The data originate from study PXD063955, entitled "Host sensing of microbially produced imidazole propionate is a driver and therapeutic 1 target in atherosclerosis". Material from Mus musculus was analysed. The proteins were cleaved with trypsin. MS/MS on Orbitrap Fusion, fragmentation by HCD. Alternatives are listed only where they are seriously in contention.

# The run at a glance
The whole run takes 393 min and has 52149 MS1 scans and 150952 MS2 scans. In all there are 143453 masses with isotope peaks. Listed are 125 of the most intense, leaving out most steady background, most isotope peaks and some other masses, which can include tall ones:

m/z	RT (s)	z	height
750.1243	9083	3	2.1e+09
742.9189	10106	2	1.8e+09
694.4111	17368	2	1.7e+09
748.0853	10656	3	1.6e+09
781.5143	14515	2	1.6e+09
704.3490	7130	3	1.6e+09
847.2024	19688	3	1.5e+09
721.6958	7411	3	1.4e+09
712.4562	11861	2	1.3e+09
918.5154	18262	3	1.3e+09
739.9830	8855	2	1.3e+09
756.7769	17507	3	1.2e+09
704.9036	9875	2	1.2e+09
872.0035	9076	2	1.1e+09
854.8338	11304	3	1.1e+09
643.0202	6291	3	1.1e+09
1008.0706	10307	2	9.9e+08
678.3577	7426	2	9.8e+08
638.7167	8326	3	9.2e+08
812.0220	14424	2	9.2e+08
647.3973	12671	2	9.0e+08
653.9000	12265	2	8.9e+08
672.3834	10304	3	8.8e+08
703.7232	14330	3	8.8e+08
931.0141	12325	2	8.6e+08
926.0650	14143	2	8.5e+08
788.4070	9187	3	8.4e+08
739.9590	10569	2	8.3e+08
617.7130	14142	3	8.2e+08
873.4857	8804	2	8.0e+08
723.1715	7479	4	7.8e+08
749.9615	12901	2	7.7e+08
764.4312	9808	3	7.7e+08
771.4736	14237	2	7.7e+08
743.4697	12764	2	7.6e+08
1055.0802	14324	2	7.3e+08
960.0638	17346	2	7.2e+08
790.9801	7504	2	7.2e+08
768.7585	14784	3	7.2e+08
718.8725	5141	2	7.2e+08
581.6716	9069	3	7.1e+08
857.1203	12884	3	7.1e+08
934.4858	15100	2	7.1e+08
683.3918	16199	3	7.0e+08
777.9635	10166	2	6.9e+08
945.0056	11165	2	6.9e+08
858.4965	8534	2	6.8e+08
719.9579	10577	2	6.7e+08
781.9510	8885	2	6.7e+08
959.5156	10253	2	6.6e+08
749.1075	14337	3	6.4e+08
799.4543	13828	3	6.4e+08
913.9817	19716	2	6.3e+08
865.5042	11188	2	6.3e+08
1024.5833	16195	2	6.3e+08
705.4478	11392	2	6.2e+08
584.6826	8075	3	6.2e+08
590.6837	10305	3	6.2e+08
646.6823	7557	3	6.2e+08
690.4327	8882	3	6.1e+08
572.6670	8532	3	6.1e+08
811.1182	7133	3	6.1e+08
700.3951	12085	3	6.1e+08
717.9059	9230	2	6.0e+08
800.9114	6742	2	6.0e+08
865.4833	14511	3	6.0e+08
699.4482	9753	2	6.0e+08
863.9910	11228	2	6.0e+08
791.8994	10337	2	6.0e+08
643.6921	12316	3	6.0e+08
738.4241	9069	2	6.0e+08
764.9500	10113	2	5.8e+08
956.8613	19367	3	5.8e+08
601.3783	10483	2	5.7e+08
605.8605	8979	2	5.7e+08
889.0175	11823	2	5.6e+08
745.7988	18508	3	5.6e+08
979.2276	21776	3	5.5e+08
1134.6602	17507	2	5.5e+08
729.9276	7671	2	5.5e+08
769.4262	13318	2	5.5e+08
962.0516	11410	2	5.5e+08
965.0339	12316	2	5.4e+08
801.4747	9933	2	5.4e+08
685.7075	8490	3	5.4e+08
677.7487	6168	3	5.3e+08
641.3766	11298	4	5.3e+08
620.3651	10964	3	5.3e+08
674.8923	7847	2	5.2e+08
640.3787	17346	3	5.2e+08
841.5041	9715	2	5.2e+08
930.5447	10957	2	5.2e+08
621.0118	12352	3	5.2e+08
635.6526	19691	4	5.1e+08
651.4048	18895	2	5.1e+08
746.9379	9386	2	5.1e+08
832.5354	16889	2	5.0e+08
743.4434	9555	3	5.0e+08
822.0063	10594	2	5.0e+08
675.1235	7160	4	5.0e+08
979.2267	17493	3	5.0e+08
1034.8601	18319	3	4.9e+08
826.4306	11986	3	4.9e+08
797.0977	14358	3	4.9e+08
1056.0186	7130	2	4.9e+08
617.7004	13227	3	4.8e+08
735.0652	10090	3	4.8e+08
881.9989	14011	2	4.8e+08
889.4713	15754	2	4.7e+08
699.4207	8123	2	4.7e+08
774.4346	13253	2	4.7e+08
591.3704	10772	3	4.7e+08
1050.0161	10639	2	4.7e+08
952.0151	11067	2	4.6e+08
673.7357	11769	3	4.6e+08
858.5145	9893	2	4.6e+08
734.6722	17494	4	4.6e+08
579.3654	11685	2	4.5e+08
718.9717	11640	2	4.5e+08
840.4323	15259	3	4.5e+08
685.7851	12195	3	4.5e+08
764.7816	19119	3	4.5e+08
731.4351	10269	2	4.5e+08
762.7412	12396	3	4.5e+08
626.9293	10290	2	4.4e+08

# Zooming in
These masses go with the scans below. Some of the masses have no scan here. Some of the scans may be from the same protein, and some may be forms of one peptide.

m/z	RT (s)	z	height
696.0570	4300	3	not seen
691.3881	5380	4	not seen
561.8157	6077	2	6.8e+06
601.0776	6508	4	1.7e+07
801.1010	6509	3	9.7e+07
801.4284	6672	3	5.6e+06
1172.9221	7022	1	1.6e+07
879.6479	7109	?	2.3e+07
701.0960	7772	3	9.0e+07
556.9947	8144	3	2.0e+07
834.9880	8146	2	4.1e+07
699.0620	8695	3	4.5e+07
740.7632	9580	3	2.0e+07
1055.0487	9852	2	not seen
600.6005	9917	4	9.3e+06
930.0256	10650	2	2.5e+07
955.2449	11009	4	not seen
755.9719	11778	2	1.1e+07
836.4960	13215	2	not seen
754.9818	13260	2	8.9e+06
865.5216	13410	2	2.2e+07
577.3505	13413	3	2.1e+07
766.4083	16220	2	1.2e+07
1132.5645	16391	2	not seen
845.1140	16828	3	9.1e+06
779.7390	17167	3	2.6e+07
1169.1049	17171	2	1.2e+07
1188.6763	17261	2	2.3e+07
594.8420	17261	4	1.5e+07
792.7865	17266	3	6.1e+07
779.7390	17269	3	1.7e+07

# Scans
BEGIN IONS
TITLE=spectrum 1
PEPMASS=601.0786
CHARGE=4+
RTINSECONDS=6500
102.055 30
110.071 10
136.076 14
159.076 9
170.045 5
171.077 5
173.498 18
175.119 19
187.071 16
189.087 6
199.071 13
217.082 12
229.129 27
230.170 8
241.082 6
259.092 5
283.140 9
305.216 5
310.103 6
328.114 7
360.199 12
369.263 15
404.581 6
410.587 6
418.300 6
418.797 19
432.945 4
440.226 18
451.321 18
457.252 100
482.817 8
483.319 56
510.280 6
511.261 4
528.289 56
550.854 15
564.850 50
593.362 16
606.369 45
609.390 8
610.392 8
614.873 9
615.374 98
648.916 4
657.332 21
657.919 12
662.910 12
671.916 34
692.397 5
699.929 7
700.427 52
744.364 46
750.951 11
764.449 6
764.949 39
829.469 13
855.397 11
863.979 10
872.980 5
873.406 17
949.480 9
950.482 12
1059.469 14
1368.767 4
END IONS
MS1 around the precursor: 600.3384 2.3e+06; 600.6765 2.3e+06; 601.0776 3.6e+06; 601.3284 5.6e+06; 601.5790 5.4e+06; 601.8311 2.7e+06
Explained peaks: 175.119: y1, 360.199: y3, 457.252: y4, 229.129: y4++, 528.289: y5, 657.332: y6, 744.364: y7, 873.406: y8, 1059.469: y10, 369.263: b1++, 418.797: b2++, 483.319: b3++, 564.850: b4++, 615.374: b5++, 671.916: b6++, 700.427: b7++, 764.949: b8++, 829.469: b9++, 872.980: b10++, 440.226: y4-NH3, 511.261: y5-NH3, 855.397: y8-H2O, 606.369: b5-H2O++, 662.910: b6-H2O++, 863.979: b10-H2O++, 159.076: int GE-CO, 187.071: int GE, 189.087: int ES-CO, 199.071: int ES-H2O, 217.082: int ES, 241.082: int EE-H2O, 259.092: int EE, 283.140: int PGQ, 102.055: E immonium, 136.076: Y immonium, 305.216: intact tag
Call: [TMTpro]-K[TMTpro]VEYTLGEESEAPGQR
ID confidence: firm
Source protein: Eukaryotic translation initiation factor 4 gamma 1 (Eif4g1, Q6NZJ6)

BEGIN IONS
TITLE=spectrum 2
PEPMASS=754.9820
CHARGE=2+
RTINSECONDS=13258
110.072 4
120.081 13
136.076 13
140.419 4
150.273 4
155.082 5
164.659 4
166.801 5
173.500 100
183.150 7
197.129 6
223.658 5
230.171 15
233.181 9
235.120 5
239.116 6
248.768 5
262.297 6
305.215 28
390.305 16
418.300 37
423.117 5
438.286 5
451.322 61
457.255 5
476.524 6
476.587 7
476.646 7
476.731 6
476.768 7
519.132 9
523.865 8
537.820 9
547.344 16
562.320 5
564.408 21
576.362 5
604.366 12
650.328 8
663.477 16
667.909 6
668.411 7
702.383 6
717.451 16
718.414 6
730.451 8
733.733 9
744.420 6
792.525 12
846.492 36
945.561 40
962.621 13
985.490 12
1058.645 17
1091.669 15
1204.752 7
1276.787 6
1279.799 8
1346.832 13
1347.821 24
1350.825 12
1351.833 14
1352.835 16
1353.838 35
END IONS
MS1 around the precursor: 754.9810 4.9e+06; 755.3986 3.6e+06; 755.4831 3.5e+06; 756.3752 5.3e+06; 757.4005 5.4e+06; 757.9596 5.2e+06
Explained peaks: 451.322: y1, 564.408: y2, 663.477: y3, 792.525: y4, 962.621: y6, 1091.669: y7, 418.300: b1, 547.344: b2, 604.366: b3, 717.451: b4, 846.492: b5, 945.561: b6, 1058.645: b7, 537.820: y7-NH3++, 390.305: a1, 305.215: intact tag
Call: [TMTpro]-IEGLEVLK[TMTpro]
ID confidence: firm
Source protein: Protein phosphatase 1 regulatory subunit 7 (Ppp1r7, Q3UM45)

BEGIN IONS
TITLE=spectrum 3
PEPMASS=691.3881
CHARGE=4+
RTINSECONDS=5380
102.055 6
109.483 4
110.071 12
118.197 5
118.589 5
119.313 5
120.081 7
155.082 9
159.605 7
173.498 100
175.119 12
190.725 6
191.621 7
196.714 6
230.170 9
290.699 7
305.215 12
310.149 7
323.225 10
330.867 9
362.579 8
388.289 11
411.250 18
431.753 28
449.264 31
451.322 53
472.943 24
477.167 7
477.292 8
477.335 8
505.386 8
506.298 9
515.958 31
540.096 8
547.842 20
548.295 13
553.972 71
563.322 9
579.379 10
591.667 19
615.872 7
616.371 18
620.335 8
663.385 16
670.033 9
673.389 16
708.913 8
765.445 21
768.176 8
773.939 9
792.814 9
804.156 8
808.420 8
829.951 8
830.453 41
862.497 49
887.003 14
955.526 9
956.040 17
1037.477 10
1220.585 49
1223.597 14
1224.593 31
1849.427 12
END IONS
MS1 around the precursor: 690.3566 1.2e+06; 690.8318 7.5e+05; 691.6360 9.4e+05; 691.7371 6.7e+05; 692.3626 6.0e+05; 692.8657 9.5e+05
Explained peaks: 451.322: y1, 579.379: y2, 765.445: y4, 862.497: y5, 431.753: y5++, 547.842: b4++, 616.371: b5++, 411.250: b5+++, 673.389: b6++, 449.264: b6+++, 708.913: b7++, 472.943: b7+++, 515.958: b8+++, 830.453: b9++, 553.972: b9+++, 887.003: b10++, 591.667: b10+++, 155.082: int PG, 102.055: E immonium, 110.071: H immonium, 305.215: intact tag
Call: [TMTpro]-EDK[TMTpro]IHNAENIQPGEQK[TMTpro]
ID confidence: firm
Source protein: Eukaryotic translation initiation factor 4 gamma 1 (Eif4g1, Q6NZJ6)

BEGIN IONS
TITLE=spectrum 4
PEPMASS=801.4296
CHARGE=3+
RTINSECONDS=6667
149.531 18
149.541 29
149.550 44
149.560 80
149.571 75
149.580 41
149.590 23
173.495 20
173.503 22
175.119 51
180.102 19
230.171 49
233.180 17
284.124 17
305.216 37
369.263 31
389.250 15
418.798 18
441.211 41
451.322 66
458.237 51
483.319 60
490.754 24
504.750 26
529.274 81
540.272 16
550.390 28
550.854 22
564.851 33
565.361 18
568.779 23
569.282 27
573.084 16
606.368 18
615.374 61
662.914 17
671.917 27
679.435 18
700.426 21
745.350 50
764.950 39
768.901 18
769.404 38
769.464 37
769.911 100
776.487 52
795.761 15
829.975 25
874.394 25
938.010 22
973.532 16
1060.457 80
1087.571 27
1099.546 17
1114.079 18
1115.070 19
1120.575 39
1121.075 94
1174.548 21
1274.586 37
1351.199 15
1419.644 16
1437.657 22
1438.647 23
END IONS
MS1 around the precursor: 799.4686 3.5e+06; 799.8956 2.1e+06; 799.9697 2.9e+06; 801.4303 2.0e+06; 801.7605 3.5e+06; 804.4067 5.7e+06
Compared with scan 1, the neutral mass is about 0.98 Da heavier. Recurring here: that scan's b2++, b3++, b4++, b5++, b6++, b7++, b8++ and y1. Shifted by that mass: that scan's y4 to 458.237, y5 to 529.274, y7 to 745.350, y8 to 874.394, y10 to 1060.457.
Explained peaks: 175.119: y1, 458.237: y4, 529.274: y5, 745.350: y7, 874.394: y8, 1060.457: y10, 1274.586: y12, 1437.657: y13, 369.263: b1++, 418.798: b2++, 483.319: b3++, 564.851: b4++, 615.374: b5++, 671.917: b6++, 700.426: b7++, 764.950: b8++, 441.211: y4-NH3, 1419.644: y13-H2O, 606.368: b5-H2O++, 662.914: b6-H2O++, 795.761: precursor-NH3+++, 284.124: int PGQ[Deamidated], 305.216: intact tag
Call: [TMTpro]-K[TMTpro]VEYTLGEESEAPGQ[Deamidated]R
ID confidence: good
Source protein: Eukaryotic translation initiation factor 4 gamma 1 (Eif4g1, Q6NZJ6)

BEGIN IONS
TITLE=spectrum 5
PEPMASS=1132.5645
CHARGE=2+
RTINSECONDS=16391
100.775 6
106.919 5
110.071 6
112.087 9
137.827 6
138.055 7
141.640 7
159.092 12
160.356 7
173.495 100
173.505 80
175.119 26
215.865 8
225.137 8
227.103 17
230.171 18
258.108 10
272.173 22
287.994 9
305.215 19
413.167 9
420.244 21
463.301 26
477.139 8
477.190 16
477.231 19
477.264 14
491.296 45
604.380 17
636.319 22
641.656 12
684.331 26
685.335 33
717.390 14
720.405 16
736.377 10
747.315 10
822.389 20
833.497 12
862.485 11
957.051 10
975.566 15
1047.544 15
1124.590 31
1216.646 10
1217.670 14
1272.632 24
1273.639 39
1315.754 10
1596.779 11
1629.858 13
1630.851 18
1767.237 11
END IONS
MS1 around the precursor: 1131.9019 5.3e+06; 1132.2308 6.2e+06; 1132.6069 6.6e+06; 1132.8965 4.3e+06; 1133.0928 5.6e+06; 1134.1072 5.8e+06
Explained peaks: no assignments
Call: no reliable match

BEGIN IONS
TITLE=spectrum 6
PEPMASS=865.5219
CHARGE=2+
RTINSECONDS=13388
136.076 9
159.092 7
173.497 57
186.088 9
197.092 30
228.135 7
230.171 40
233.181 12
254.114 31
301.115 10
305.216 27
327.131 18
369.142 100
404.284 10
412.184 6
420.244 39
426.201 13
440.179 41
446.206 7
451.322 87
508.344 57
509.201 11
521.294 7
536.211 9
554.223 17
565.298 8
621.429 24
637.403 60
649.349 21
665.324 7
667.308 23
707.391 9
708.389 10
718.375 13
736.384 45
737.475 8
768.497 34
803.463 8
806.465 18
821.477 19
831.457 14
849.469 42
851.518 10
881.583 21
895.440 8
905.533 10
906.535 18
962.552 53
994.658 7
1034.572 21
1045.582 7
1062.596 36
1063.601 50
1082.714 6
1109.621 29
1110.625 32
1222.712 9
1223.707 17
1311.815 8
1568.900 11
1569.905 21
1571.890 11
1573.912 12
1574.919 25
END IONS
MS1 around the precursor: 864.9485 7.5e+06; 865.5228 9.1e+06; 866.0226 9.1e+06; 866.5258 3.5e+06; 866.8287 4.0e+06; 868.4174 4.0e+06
Explained peaks: 451.322: y1, 508.344: y2, 621.429: y3, 768.497: y4, 881.583: y5, 849.469: b5, 962.552: b6, 1109.621: b7, 1222.712: b8, 831.457: b5-H2O, 821.477: a5, 305.216: intact tag, 1110.625: b7 isotope
Call: [TMTpro]-TNLESLFLGK[TMTpro]
ID confidence: good
Source protein: Protein phosphatase 1 regulatory subunit 7 (Ppp1r7, Q3UM45)

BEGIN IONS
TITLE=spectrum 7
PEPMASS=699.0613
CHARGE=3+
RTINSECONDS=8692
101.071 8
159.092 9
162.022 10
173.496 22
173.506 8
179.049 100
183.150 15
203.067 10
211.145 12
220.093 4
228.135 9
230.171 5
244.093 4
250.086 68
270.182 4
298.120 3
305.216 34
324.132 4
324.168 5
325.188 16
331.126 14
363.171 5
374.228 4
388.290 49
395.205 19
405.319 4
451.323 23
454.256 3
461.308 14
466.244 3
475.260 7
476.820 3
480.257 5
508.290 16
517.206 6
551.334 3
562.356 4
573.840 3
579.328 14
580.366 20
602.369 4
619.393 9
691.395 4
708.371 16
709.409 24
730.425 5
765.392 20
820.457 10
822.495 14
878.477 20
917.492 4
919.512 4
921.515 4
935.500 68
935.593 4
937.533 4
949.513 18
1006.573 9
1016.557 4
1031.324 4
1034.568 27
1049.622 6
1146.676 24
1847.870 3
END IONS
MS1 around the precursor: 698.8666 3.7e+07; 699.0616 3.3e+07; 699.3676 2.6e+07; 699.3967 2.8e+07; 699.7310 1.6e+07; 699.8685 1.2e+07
Explained peaks: 451.323: y1, 580.366: y2, 709.409: y3, 822.495: y4, 1049.622: y6, 1146.676: y7, 573.840: y7++, 203.067: b2, 331.126: b3, 517.206: b4, 949.513: b5, 475.260: b5++, 562.356: y2-H2O, 691.395: y3-H2O, 919.512: y5-NH3, 921.515: a5, 325.188: int PLN, 101.071: Q immonium, 159.092: W immonium, 305.216: intact tag
Call: SDQWK[TMTpro]PLNLEEK[TMTpro]
ID confidence: firm
Source protein: Eukaryotic translation initiation factor 4 gamma 1 (Eif4g1, Q6NZJ6)

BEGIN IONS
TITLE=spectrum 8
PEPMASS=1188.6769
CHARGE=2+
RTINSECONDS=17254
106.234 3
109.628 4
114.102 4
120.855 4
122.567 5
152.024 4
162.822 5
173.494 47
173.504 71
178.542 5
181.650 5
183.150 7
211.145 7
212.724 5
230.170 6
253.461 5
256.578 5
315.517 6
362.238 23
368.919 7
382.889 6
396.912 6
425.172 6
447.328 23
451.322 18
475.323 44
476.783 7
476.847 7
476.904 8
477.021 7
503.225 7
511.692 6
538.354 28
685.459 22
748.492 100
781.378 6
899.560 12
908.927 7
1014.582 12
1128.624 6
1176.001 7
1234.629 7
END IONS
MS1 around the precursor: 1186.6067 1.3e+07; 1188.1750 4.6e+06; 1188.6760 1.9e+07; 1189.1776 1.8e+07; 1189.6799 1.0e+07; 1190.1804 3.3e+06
Explained peaks: 451.322: y1, 538.354: y2, 748.492: y4, 362.238: b1, 475.323: b2, 685.459: b4, 899.560: b6, 1014.582: b7, 1128.624: b9, 447.328: a2, 183.150: int LP-CO, 211.145: int LP
Call: [TMTpro]-GLPLVDDGGWNTVPISK[TMTpro]
ID confidence: firm
Source protein: Eukaryotic translation initiation factor 4 gamma 1 (Eif4g1, Q6NZJ6)

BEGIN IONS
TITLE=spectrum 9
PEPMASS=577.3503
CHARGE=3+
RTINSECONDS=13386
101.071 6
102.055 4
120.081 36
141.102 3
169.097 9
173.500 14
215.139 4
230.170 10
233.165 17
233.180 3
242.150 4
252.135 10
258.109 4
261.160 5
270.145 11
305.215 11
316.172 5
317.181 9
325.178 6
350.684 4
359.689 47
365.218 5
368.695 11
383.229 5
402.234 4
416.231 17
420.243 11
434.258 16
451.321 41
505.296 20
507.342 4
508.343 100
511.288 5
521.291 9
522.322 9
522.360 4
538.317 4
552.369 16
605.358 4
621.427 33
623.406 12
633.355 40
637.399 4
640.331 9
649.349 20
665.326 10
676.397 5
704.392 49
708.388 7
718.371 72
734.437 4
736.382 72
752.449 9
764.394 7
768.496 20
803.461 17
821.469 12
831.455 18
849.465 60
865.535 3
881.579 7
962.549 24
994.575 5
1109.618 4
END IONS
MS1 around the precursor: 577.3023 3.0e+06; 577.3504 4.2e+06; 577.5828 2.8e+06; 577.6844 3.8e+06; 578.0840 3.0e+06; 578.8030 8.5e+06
Same neutral mass as scan 6, in a different charge state and at about the same time. The peaks in common include scan 6's b5, b6, b7, y1, y2, y3, y4 and y5.
Explained peaks: 451.321: y1, 508.343: y2, 621.427: y3, 768.496: y4, 881.579: y5, 849.465: b5, 962.549: b6, 1109.618: b7, 831.455: b5-H2O, 821.469: a5, 102.055: E immonium, 120.081: F immonium, 305.215: intact tag
Call: [TMTpro]-TNLESLFLGK[TMTpro]
ID confidence: fair
Other contenders: [TMTpro]-TNELSLFLGK[TMTpro] - speculative
Source protein: Protein phosphatase 1 regulatory subunit 7 (Ppp1r7, Q3UM45), if the peptide is right

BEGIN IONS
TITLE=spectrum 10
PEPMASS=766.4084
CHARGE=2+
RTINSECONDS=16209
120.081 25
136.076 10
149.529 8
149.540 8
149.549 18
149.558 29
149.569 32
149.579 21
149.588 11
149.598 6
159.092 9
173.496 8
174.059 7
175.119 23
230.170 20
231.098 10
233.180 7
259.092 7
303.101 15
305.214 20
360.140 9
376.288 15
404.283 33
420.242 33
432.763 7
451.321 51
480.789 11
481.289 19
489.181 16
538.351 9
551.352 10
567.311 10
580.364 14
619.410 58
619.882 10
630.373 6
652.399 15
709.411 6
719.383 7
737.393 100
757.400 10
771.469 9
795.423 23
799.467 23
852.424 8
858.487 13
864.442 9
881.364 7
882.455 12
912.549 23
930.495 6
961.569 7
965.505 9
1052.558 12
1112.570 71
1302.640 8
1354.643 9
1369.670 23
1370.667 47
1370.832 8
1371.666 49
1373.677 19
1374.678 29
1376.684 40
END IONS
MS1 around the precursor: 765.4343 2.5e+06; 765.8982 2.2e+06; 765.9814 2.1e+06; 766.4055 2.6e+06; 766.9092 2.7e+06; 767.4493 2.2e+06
Explained peaks: 175.119: y1, 737.393: y7, 852.424: y8, 965.505: y9, 1112.570: y10, 420.242: b1, 567.311: b2, 795.423: b4, 882.455: b5, 1052.558: b7, 719.383: y7-H2O, 864.442: b5-H2O, 652.399: a3, 757.400: precursor-H2O++, 120.081: F immonium, 305.214: intact tag
Call: [TMTpro]-DFLDSLGFSAR
ID confidence: firm
Source protein: Thymidylate synthase (Tyms, P07607)

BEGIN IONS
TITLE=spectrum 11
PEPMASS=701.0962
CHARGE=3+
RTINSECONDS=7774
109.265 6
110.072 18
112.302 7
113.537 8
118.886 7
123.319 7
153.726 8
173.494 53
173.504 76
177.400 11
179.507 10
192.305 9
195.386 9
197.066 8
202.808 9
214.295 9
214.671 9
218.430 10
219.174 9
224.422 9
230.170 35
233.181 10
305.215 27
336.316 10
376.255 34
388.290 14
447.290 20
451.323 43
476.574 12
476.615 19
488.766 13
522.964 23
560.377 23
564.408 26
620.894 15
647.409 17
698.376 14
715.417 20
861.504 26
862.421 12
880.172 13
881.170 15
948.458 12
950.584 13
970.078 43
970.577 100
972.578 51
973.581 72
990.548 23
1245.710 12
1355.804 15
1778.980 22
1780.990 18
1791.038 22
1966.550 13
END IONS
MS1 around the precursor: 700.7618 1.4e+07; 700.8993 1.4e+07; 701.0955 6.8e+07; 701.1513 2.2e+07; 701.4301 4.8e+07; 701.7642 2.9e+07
Explained peaks: 451.323: y1, 620.894: y5++, 1355.804: y6, 376.255: b1, 447.290: b2, 560.377: b3, 647.409: b4, 861.504: b6, 990.548: b7, 305.215: intact tag
Call: [TMTpro]-AALSVDEVEK[TMTpro]K[TMTpro]
ID confidence: firm
Source protein: Eukaryotic translation initiation factor 4 gamma 1 (Eif4g1, Q6NZJ6)

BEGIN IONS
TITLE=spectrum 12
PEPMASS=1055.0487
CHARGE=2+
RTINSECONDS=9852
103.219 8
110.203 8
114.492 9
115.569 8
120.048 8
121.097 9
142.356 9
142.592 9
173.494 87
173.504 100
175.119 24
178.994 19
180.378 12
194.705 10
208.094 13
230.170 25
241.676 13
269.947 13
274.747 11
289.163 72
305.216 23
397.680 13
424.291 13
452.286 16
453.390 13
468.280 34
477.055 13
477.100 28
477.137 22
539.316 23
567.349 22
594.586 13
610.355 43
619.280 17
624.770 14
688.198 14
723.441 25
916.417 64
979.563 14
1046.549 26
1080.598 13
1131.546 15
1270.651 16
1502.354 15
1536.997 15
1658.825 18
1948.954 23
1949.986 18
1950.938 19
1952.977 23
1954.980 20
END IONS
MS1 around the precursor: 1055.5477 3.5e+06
Explained peaks: 175.119: y1, 289.163: y2, 619.280: y5, 916.417: y8, 452.286: b1, 539.316: b2, 610.355: b3, 723.441: b4, 979.563: b6, 1080.598: b7, 424.291: a1, 1046.549: precursor-NH3++, 305.216: intact tag
Call: [TMTpro]-FSALQQTLPAENTDNR
ID confidence: firm
Source protein: Eukaryotic translation initiation factor 4 gamma 1 (Eif4g1, Q6NZJ6)

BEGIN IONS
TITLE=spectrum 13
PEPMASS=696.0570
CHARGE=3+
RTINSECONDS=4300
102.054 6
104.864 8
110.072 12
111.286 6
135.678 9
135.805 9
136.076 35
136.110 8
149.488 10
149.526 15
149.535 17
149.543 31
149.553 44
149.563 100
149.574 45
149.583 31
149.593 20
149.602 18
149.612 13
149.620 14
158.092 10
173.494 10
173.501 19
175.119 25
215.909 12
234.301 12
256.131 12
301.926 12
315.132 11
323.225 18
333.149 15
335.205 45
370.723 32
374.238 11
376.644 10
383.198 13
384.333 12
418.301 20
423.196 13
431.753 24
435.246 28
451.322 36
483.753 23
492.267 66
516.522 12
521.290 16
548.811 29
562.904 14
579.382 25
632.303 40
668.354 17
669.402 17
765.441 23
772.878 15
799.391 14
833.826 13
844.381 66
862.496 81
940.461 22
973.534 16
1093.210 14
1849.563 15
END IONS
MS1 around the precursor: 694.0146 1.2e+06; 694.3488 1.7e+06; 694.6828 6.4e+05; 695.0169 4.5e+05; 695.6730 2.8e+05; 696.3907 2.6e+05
Compared with scan 3, this peptide measures about 676.37 Da lighter. Recurring here: that scan's y1, y2, y4, y5 and y5++. Moved by the same mass, divided by the ion's charge: that scan's b6++ to 335.205 (b3++ here), b7++ to 370.723 (b4++ here), b9++ to 492.267 (b6++ here), b10++ to 548.811 (b7++ here).
Explained peaks: 451.322: y1, 579.382: y2, 765.441: y4, 862.496: y5, 431.753: y5++, 418.301: b1, 669.402: b3, 335.205: b3++, 370.723: b4++, 435.246: b5++, 492.267: b6++, 548.811: b7++, 973.534: y6-NH3, 483.753: b6-NH3++, 315.132: int NAE, 102.054: E immonium, 110.072: H immonium
Call: [TMTpro]-IHNAENIQPGEQK[TMTpro]
ID confidence: firm
Source protein: Eukaryotic translation initiation factor 4 gamma 1 (Eif4g1, Q6NZJ6)

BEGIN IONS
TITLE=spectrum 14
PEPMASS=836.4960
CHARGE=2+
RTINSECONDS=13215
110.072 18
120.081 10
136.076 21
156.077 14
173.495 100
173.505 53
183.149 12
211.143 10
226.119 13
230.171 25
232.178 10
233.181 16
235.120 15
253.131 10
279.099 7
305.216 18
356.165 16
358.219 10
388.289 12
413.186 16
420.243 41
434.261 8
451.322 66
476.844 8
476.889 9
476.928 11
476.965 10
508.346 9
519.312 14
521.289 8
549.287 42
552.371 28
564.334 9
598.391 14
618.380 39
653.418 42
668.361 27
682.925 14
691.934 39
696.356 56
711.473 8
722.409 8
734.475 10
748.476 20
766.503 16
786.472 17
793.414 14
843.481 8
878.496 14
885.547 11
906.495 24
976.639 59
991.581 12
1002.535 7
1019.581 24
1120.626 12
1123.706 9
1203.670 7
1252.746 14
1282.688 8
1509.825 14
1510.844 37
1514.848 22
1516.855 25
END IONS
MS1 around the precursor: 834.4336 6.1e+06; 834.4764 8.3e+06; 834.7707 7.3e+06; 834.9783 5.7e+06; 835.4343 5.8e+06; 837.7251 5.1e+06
Explained peaks: 451.322: y1, 552.371: y2, 653.418: y3, 766.503: y4, 976.639: y6, 1123.706: y7, 1252.746: y8, 420.243: b1, 549.287: b2, 696.356: b3, 793.414: b4, 906.495: b5, 1019.581: b6, 1120.626: b7, 1203.670: b8-H2O, 521.289: a2, 668.361: a3, 878.496: a5, 991.581: a6, 120.081: F immonium, 305.216: intact tag
Call: [TMTpro]-DEFPLLTTK[TMTpro]
ID confidence: firm
Source protein: Thymidylate synthase (Tyms, P07607)

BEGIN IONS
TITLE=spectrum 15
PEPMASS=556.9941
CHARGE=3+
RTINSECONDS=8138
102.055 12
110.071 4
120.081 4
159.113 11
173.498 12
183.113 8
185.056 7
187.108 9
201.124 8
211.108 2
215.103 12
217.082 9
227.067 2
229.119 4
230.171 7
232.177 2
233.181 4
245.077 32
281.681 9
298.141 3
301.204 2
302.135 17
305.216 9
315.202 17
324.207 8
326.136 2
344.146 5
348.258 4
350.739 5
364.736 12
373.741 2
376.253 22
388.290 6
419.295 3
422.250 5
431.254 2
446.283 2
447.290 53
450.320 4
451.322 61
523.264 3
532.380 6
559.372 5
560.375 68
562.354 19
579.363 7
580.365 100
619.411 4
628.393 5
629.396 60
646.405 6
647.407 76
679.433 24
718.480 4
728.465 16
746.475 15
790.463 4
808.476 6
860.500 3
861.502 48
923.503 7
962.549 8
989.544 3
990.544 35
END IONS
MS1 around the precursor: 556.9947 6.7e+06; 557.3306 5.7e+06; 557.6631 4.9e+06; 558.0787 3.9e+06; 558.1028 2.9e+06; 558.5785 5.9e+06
Compared with scan 11, the neutral mass is about 432.31 Da lighter. Recurring here: scan 11's b1, b2, b3, b4, b6, b7 and y1. Shifted by that mass: that scan's y6 to 923.503 (y5 here).
Explained peaks: 451.322: y1, 580.365: y2, 679.433: y3, 808.476: y4, 923.503: y5, 376.253: b1, 447.290: b2, 560.375: b3, 647.407: b4, 746.475: b5, 861.502: b6, 990.544: b7, 562.354: y2-H2O, 281.681: y2-H2O++, 790.463: y4-H2O, 629.396: b4-H2O, 728.465: b5-H2O, 348.258: a1, 419.295: a2, 532.380: a3, 619.411: a4, 718.480: a5, 962.549: a7, 159.113: int SV-CO, 183.113: int LS-H2O, 187.108: int SV, 201.124: int LS, 211.108: int EV-H2O, 215.103: int VD, 217.082: int DE-CO, 227.067: int DE-H2O, 229.119: int EV, 245.077: int DE, 302.135: int SVD, 326.136: int VDE-H2O, 344.146: int VDE, 102.055: E immonium, 305.216: intact tag
Call: [TMTpro]-AALSVDEVEK[TMTpro]
ID confidence: firm
Source protein: Eukaryotic translation initiation factor 4 gamma 1 (Eif4g1, Q6NZJ6)

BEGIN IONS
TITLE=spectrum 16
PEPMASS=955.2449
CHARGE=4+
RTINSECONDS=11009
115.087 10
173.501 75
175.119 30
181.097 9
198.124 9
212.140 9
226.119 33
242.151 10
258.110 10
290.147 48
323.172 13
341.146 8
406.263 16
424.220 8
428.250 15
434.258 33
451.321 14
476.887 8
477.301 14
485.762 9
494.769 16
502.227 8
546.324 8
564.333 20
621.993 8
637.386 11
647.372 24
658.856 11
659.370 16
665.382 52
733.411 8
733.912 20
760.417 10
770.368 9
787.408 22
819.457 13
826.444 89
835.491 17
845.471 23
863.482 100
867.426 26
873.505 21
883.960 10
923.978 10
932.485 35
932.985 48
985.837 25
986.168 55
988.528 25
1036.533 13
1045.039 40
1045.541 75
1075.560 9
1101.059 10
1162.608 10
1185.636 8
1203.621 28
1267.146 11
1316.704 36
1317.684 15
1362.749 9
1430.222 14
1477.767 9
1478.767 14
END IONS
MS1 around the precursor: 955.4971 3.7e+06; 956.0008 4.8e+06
Explained peaks: 175.119: y1, 290.147: y2, 502.227: y4, 733.411: y13++, 826.444: y15++, 883.960: y16++, 932.485: y17++, 621.993: y17+++, 1045.039: y19++, 985.837: y28+++, 406.263: b1, 477.301: b2, 564.333: b3, 665.382: b4, 863.482: b6, 923.978: y17-NH3++, 1036.533: y19-NH3++, 1101.059: y20-NH3++, 546.324: b3-H2O, 647.372: b4-H2O, 845.471: b6-H2O, 637.386: a4, 835.491: a6, 198.124: int PQ-CO, 226.119: int PQ, 323.172: int PPQ, 341.146: int QPN[Deamidated], 424.220: int TPPQ, 932.985: y17++ isotope, 986.168: y28+++ isotope, 1045.541: y19++ isotope
Call: [TMTpro]-TASTPTPPQTGGSLEPQPN[Deamidated]GESPQVAVIIRPDDR
ID confidence: good
Source protein: Eukaryotic translation initiation factor 4 gamma 1 (Eif4g1, Q6NZJ6)

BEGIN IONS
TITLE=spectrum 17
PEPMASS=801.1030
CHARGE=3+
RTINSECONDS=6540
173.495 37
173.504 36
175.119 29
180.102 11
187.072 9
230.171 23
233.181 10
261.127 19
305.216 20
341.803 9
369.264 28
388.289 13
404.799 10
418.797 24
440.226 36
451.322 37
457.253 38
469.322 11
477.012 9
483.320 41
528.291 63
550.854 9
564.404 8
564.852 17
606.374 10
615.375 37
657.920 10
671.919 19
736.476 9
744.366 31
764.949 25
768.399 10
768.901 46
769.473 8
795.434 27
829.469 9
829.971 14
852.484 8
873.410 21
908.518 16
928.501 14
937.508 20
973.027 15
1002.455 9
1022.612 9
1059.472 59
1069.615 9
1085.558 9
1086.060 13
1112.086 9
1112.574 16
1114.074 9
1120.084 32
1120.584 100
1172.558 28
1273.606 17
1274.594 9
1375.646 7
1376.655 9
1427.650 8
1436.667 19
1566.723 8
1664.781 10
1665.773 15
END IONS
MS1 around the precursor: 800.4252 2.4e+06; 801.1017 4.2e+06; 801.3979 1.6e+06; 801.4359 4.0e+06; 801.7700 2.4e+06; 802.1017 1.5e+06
The same neutral mass as scan 1, in a different charge state. Shared peaks include that scan's b8++, b9++, y1, y4, y5, y7, y8 and y10.
Explained peaks: 175.119: y1, 457.253: y4, 528.291: y5, 744.366: y7, 873.410: y8, 1002.455: y9, 1059.472: y10, 1172.558: y11, 1273.606: y12, 1436.667: y13, 1664.781: y15, 369.264: b1++, 418.797: b2++, 483.320: b3++, 564.852: b4++, 615.375: b5++, 671.919: b6++, 764.949: b8++, 829.469: b9++, 937.508: b11++, 973.027: b12++, 440.226: y4-NH3, 606.374: b5-H2O++, 928.501: b11-H2O++, 795.434: precursor-NH3+++, 187.072: int GE, 305.216: intact tag, 829.971: b9++ isotope, 1665.773: y15 isotope
Call: [TMTpro]-K[TMTpro]VEYTLGEESEAPGQR
ID confidence: firm
Source protein: Eukaryotic translation initiation factor 4 gamma 1 (Eif4g1, Q6NZJ6)

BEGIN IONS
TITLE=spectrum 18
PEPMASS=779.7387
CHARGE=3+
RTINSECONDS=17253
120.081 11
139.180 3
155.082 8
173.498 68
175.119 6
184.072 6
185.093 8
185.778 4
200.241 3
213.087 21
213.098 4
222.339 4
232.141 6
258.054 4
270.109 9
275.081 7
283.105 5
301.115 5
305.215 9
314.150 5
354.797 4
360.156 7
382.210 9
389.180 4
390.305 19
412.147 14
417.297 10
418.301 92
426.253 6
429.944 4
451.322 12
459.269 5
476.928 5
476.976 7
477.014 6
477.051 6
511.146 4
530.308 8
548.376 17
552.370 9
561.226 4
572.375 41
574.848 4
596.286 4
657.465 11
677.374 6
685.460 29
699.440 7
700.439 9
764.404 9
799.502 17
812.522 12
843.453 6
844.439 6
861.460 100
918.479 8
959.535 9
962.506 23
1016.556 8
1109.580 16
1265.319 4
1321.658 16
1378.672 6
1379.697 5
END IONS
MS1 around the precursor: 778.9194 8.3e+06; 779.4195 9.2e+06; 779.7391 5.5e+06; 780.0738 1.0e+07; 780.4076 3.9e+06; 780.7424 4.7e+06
Explained peaks: 175.119: y1, 232.141: y2, 459.269: y4, 530.308: y5, 677.374: y6, 764.404: y7, 861.460: y8, 962.506: y9, 1109.580: y10, 1321.658: y12, 1378.672: y13, 418.301: b1, 572.375: b3, 685.460: b4, 799.502: b5, 959.535: b6, 1016.556: b7, 843.453: y8-H2O, 844.439: y8-NH3, 390.305: a1, 657.465: a4, 155.082: int PG, 185.093: int PS, 213.087: int PD, 270.109: int GPD, 275.081: int NC[Carbamidomethyl], 360.156: int PDF, 382.210: int PGIN, 120.081: F immonium, 305.215: intact tag
Call: [TMTpro]-LPGINC[Carbamidomethyl]GPDFTPSFANLGR
ID confidence: firm
Source protein: Eukaryotic translation initiation factor 4 gamma 1 (Eif4g1, Q6NZJ6)

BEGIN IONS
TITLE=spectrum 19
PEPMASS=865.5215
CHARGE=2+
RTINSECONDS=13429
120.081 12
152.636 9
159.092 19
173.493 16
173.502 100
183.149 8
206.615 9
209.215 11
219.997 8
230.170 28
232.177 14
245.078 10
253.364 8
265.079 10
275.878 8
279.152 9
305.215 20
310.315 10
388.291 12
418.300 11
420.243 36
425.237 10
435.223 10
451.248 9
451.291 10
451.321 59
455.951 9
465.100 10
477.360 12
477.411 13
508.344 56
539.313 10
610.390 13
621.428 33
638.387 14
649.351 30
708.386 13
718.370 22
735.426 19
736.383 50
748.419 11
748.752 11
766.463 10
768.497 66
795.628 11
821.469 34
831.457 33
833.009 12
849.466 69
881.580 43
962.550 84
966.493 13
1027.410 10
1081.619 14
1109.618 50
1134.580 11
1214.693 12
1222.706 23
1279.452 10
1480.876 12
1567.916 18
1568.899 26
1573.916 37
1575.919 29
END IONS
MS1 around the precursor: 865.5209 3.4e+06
The same precursor as scan 6. Recurring here: scan 6's b6, b7, b8, y1, y2, y3, y4 and y5.
Explained peaks: 451.321: y1, 508.344: y2, 621.428: y3, 768.497: y4, 881.580: y5, 849.466: b5, 962.550: b6, 1109.618: b7, 1222.706: b8, 831.457: b5-H2O, 821.469: a5, 1081.619: a7, 120.081: F immonium, 305.215: intact tag
Call: [TMTpro]-TNLESLFLGK[TMTpro]
ID confidence: good
Other contenders: [TMTpro]-TNELSLFLGK[TMTpro] - speculative
Source protein: Protein phosphatase 1 regulatory subunit 7 (Ppp1r7, Q3UM45)

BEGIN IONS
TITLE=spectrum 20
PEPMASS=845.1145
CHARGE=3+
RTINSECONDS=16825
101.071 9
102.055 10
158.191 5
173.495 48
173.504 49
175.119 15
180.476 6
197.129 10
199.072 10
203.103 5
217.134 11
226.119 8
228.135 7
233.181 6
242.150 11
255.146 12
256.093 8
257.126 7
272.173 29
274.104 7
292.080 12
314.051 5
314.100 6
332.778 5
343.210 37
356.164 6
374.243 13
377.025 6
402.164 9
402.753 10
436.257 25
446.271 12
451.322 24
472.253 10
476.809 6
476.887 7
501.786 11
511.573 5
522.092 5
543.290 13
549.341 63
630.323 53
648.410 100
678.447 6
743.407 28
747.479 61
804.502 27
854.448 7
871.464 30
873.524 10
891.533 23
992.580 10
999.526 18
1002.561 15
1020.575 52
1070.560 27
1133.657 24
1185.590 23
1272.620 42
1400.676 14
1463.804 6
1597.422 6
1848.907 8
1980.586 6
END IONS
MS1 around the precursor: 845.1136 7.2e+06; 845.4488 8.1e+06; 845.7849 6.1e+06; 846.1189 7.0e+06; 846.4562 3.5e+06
Explained peaks: 175.119: y1, 272.173: y2, 343.210: y3, 472.253: y4, 543.290: y5, 630.323: y6, 743.407: y7, 871.464: y8, 999.526: y9, 1070.560: y10, 1185.590: y11, 1272.620: y12, 1400.676: y13, 436.257: b1, 549.341: b2, 648.410: b3, 747.479: b4, 804.502: b5, 891.533: b6, 1020.575: b7, 1133.657: b8, 255.146: y2-NH3, 873.524: b6-H2O, 1002.561: b7-H2O, 992.580: a7, 242.150: int LQ, 256.093: int GSE-H2O, 257.126: int QQ, 274.104: int GSE, 402.164: int QSDA, 101.071: Q immonium, 102.055: E immonium
Call: [TMTpro]-MLVVGSELQSDAQQLSAEAPR
ID confidence: firm
Source protein: Thymidylate synthase (Tyms, P07607)

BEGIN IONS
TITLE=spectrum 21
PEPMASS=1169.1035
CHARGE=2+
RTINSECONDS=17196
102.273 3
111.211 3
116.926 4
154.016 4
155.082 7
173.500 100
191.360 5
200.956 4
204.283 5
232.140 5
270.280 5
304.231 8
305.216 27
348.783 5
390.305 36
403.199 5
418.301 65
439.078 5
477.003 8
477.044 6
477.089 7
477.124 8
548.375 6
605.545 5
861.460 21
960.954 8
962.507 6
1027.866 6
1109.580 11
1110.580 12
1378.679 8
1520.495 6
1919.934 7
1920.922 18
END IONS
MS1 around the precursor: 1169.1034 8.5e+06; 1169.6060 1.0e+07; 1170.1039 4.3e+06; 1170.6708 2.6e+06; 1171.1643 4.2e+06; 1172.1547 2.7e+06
The same neutral mass as scan 18, at another charge. Shared peaks include scan 18's b1, y2, y8, y9, y10 and y13.
Explained peaks: 232.140: y2, 861.460: y8, 962.507: y9, 1109.580: y10, 1378.679: y13, 1919.934: y18, 418.301: b1, 390.305: a1, 403.199: int PSFA, 305.216: intact tag, 1110.580: y10 isotope
Call: [TMTpro]-LPGINC[Carbamidomethyl]GPDFTPSFANLGR
ID confidence: good
Source protein: Eukaryotic translation initiation factor 4 gamma 1 (Eif4g1, Q6NZJ6)

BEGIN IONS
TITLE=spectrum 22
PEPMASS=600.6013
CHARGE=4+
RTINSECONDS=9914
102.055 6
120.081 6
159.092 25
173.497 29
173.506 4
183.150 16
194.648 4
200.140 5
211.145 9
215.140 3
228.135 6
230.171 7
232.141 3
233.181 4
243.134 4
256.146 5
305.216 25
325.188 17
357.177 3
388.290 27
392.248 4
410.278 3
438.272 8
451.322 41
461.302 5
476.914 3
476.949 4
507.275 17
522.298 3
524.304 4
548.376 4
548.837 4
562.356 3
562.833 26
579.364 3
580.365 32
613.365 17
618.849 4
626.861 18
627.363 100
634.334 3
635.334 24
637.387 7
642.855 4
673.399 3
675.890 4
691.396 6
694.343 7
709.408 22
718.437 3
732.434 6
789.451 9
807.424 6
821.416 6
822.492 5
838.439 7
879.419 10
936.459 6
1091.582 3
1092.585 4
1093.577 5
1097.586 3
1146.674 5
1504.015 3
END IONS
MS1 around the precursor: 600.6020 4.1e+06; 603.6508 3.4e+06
Relative to scan 7, the neutral mass is about 304.21 Da heavier. The peaks in common include that scan's y1, y2, y3, y4 and y7. Shifted by that mass, divided by the ion's charge: that scan's b2 to 507.275, b3 to 635.334, b4 to 821.416, b5++ to 627.363.
Explained peaks: 451.322: y1, 580.365: y2, 709.408: y3, 822.492: y4, 1146.674: y7, 392.248: b1, 507.275: b2, 635.334: b3, 821.416: b4, 627.363: b5++, 675.890: b6++, 732.434: b7++, 789.451: b8++, 562.356: y2-H2O, 691.396: y3-H2O, 618.849: b5-NH3++, 183.150: int PL-CO, 200.140: int LN-CO, 211.145: int PL, 215.140: int LE-CO, 228.135: int LN, 243.134: int LE, 325.188: int PLN, 357.177: int NLE, 438.272: int PLNL, 102.055: E immonium, 159.092: W immonium, 305.216: intact tag
Call: [TMTpro]-SDQWK[TMTpro]PLNLEEK[TMTpro]
ID confidence: firm
Source protein: Eukaryotic translation initiation factor 4 gamma 1 (Eif4g1, Q6NZJ6)

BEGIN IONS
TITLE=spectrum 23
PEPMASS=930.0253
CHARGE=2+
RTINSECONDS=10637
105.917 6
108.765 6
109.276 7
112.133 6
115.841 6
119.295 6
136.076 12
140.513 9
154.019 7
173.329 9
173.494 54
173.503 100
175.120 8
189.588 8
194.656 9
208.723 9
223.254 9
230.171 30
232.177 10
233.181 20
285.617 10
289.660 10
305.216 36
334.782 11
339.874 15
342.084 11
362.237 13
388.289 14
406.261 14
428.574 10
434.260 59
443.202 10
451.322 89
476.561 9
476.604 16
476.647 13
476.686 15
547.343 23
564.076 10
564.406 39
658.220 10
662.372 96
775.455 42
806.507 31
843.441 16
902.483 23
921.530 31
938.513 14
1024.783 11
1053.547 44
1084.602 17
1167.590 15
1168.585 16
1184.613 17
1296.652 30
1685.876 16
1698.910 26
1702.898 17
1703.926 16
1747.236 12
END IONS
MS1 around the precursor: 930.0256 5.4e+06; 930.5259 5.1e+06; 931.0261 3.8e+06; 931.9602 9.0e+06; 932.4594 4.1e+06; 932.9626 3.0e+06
Explained peaks: 451.322: y1, 564.406: y2, 806.507: y4, 921.530: y5, 1084.602: y6, 434.260: b1, 547.343: b2, 662.372: b3, 775.455: b4, 938.513: b5, 1053.547: b6, 1167.590: b7, 406.261: a1, 136.076: Y immonium, 305.216: intact tag, 1168.585: b7 isotope
Call: [TMTpro]-ELDLYDNQIK[TMTpro]
ID confidence: firm
Source protein: Protein phosphatase 1 regulatory subunit 7 (Ppp1r7, Q3UM45)

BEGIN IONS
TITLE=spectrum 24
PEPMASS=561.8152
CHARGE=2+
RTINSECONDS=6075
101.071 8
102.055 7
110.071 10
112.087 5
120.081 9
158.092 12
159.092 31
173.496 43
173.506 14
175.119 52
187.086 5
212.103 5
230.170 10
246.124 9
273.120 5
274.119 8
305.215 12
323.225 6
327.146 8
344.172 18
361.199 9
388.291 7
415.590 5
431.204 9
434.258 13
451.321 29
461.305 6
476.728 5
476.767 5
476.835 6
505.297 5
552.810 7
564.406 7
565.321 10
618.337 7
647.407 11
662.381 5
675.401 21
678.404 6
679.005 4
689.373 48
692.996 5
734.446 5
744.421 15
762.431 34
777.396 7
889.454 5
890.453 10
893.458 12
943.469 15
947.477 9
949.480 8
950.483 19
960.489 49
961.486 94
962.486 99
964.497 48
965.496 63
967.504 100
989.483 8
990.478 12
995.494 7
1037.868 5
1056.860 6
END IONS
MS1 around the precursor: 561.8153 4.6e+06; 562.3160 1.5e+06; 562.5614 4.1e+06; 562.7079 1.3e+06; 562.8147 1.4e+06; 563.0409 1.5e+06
Explained peaks: 175.119: y1, 361.199: y2, 618.337: y5, 689.373: y6, 434.258: b1, 505.297: b2, 675.401: b4, 762.431: b5, 158.092: y1-NH3, 344.172: y2-NH3, 431.204: y3-NH3, 744.421: b5-H2O, 647.407: a4, 552.810: precursor-H2O++, 102.055: E immonium, 112.087: R-NH3 immonium, 159.092: W immonium, 305.215: intact tag
Call: [TMTpro]-EAGLSWR
ID confidence: firm
Source protein: Eukaryotic translation initiation factor 4 gamma 1 (Eif4g1, Q6NZJ6)

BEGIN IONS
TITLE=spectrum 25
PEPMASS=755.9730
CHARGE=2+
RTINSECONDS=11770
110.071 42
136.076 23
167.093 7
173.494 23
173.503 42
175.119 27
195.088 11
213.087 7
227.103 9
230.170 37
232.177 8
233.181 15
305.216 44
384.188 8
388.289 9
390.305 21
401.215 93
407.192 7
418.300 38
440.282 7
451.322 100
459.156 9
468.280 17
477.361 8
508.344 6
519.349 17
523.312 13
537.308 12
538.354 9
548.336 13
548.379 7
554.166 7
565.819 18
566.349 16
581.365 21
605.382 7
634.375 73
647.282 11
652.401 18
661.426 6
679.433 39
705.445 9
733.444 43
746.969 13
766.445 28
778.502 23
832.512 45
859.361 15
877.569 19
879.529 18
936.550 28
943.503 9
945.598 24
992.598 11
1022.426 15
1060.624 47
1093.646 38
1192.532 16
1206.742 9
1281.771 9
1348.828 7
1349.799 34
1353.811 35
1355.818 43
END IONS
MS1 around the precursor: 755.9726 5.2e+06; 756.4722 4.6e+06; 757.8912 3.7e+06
Explained peaks: 451.322: y1, 566.349: y2, 679.433: y3, 778.502: y4, 877.569: y5, 992.598: y6, 1093.646: y7, 418.300: b1, 519.349: b2, 634.375: b3, 733.444: b4, 832.512: b5, 945.598: b6, 1060.624: b7, 548.336: y2-H2O, 661.426: y3-H2O, 390.305: a1, 705.445: a4, 746.969: precursor-H2O++, 305.216: intact tag
Call: [TMTpro]-ITDVVLDK[TMTpro]
ID confidence: firm
Source protein: Eukaryotic translation initiation factor 4 gamma 1 (Eif4g1, Q6NZJ6)

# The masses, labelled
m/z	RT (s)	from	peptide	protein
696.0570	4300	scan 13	[TMTpro]-IHNAENIQPGEQK[TMTpro]	Eif4g1
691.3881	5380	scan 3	[TMTpro]-EDK[TMTpro]IHNAENIQPGEQK[TMTpro]	Eif4g1
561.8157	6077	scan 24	[TMTpro]-EAGLSWR	Eif4g1
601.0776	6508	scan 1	[TMTpro]-K[TMTpro]VEYTLGEESEAPGQR	Eif4g1
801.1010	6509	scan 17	[TMTpro]-K[TMTpro]VEYTLGEESEAPGQR	Eif4g1
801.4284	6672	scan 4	[TMTpro]-K[TMTpro]VEYTLGEESEAPGQ[Deamidated]R	Eif4g1
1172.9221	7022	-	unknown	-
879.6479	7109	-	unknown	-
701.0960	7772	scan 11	[TMTpro]-AALSVDEVEK[TMTpro]K[TMTpro]	Eif4g1
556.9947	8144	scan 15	[TMTpro]-AALSVDEVEK[TMTpro]	Eif4g1
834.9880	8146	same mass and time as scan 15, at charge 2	[TMTpro]-AALSVDEVEK[TMTpro]	Eif4g1
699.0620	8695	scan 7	SDQWK[TMTpro]PLNLEEK[TMTpro]	Eif4g1
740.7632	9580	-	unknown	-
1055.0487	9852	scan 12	[TMTpro]-FSALQQTLPAENTDNR	Eif4g1
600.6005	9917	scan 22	[TMTpro]-SDQWK[TMTpro]PLNLEEK[TMTpro]	Eif4g1
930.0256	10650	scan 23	[TMTpro]-ELDLYDNQIK[TMTpro]	Ppp1r7
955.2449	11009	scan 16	[TMTpro]-TASTPTPPQTGGSLEPQPN[Deamidated]GESPQVAVIIRPDDR	Eif4g1
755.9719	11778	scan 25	[TMTpro]-ITDVVLDK[TMTpro]	Eif4g1
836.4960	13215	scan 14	[TMTpro]-DEFPLLTTK[TMTpro]	Tyms
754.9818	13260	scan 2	[TMTpro]-IEGLEVLK[TMTpro]	Ppp1r7
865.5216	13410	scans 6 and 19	[TMTpro]-TNLESLFLGK[TMTpro]	Ppp1r7
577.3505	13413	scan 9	[TMTpro]-TNLESLFLGK[TMTpro] (uncertain)	Ppp1r7, if the peptide is right
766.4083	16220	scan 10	[TMTpro]-DFLDSLGFSAR	Tyms
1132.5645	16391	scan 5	unknown	-
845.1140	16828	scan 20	[TMTpro]-MLVVGSELQSDAQQLSAEAPR	Tyms
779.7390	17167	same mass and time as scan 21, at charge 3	[TMTpro]-LPGINC[Carbamidomethyl]GPDFTPSFANLGR	Eif4g1
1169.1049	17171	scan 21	[TMTpro]-LPGINC[Carbamidomethyl]GPDFTPSFANLGR	Eif4g1
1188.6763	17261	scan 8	[TMTpro]-GLPLVDDGGWNTVPISK[TMTpro]	Eif4g1
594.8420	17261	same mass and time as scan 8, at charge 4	[TMTpro]-GLPLVDDGGWNTVPISK[TMTpro]	Eif4g1
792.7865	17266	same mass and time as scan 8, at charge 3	[TMTpro]-GLPLVDDGGWNTVPISK[TMTpro]	Eif4g1
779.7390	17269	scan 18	[TMTpro]-LPGINC[Carbamidomethyl]GPDFTPSFANLGR	Eif4g1

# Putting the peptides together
- Scans 1, 3, 4, 7, 8, 11, 12, 13, 15, 16, 17, 18, 21, 22, 24 and 25: 12 peptides of Eukaryotic translation initiation factor 4 gamma 1 (Eif4g1, Q6NZJ6). These scans cover residues 209-242, 582-597, 602-613, 640-647, 661-679, 1047-1063, 1125-1140, 1235-1245, 1398-1404 and 1421-1436 of its 1600 residues.
- Scans 2, 6, 19 and 23: 3 peptides of Protein phosphatase 1 regulatory subunit 7 (Ppp1r7, Q3UM45). These scans cover residues 92-99, 125-134 and 209-218 of its 361 residues. Scan 9 may belong here too.
- Scans 10, 14 and 20: 3 peptides of Thymidylate synthase (Tyms, P07607). These scans cover residues 1-21, 63-71 and 110-120 of its 307 residues.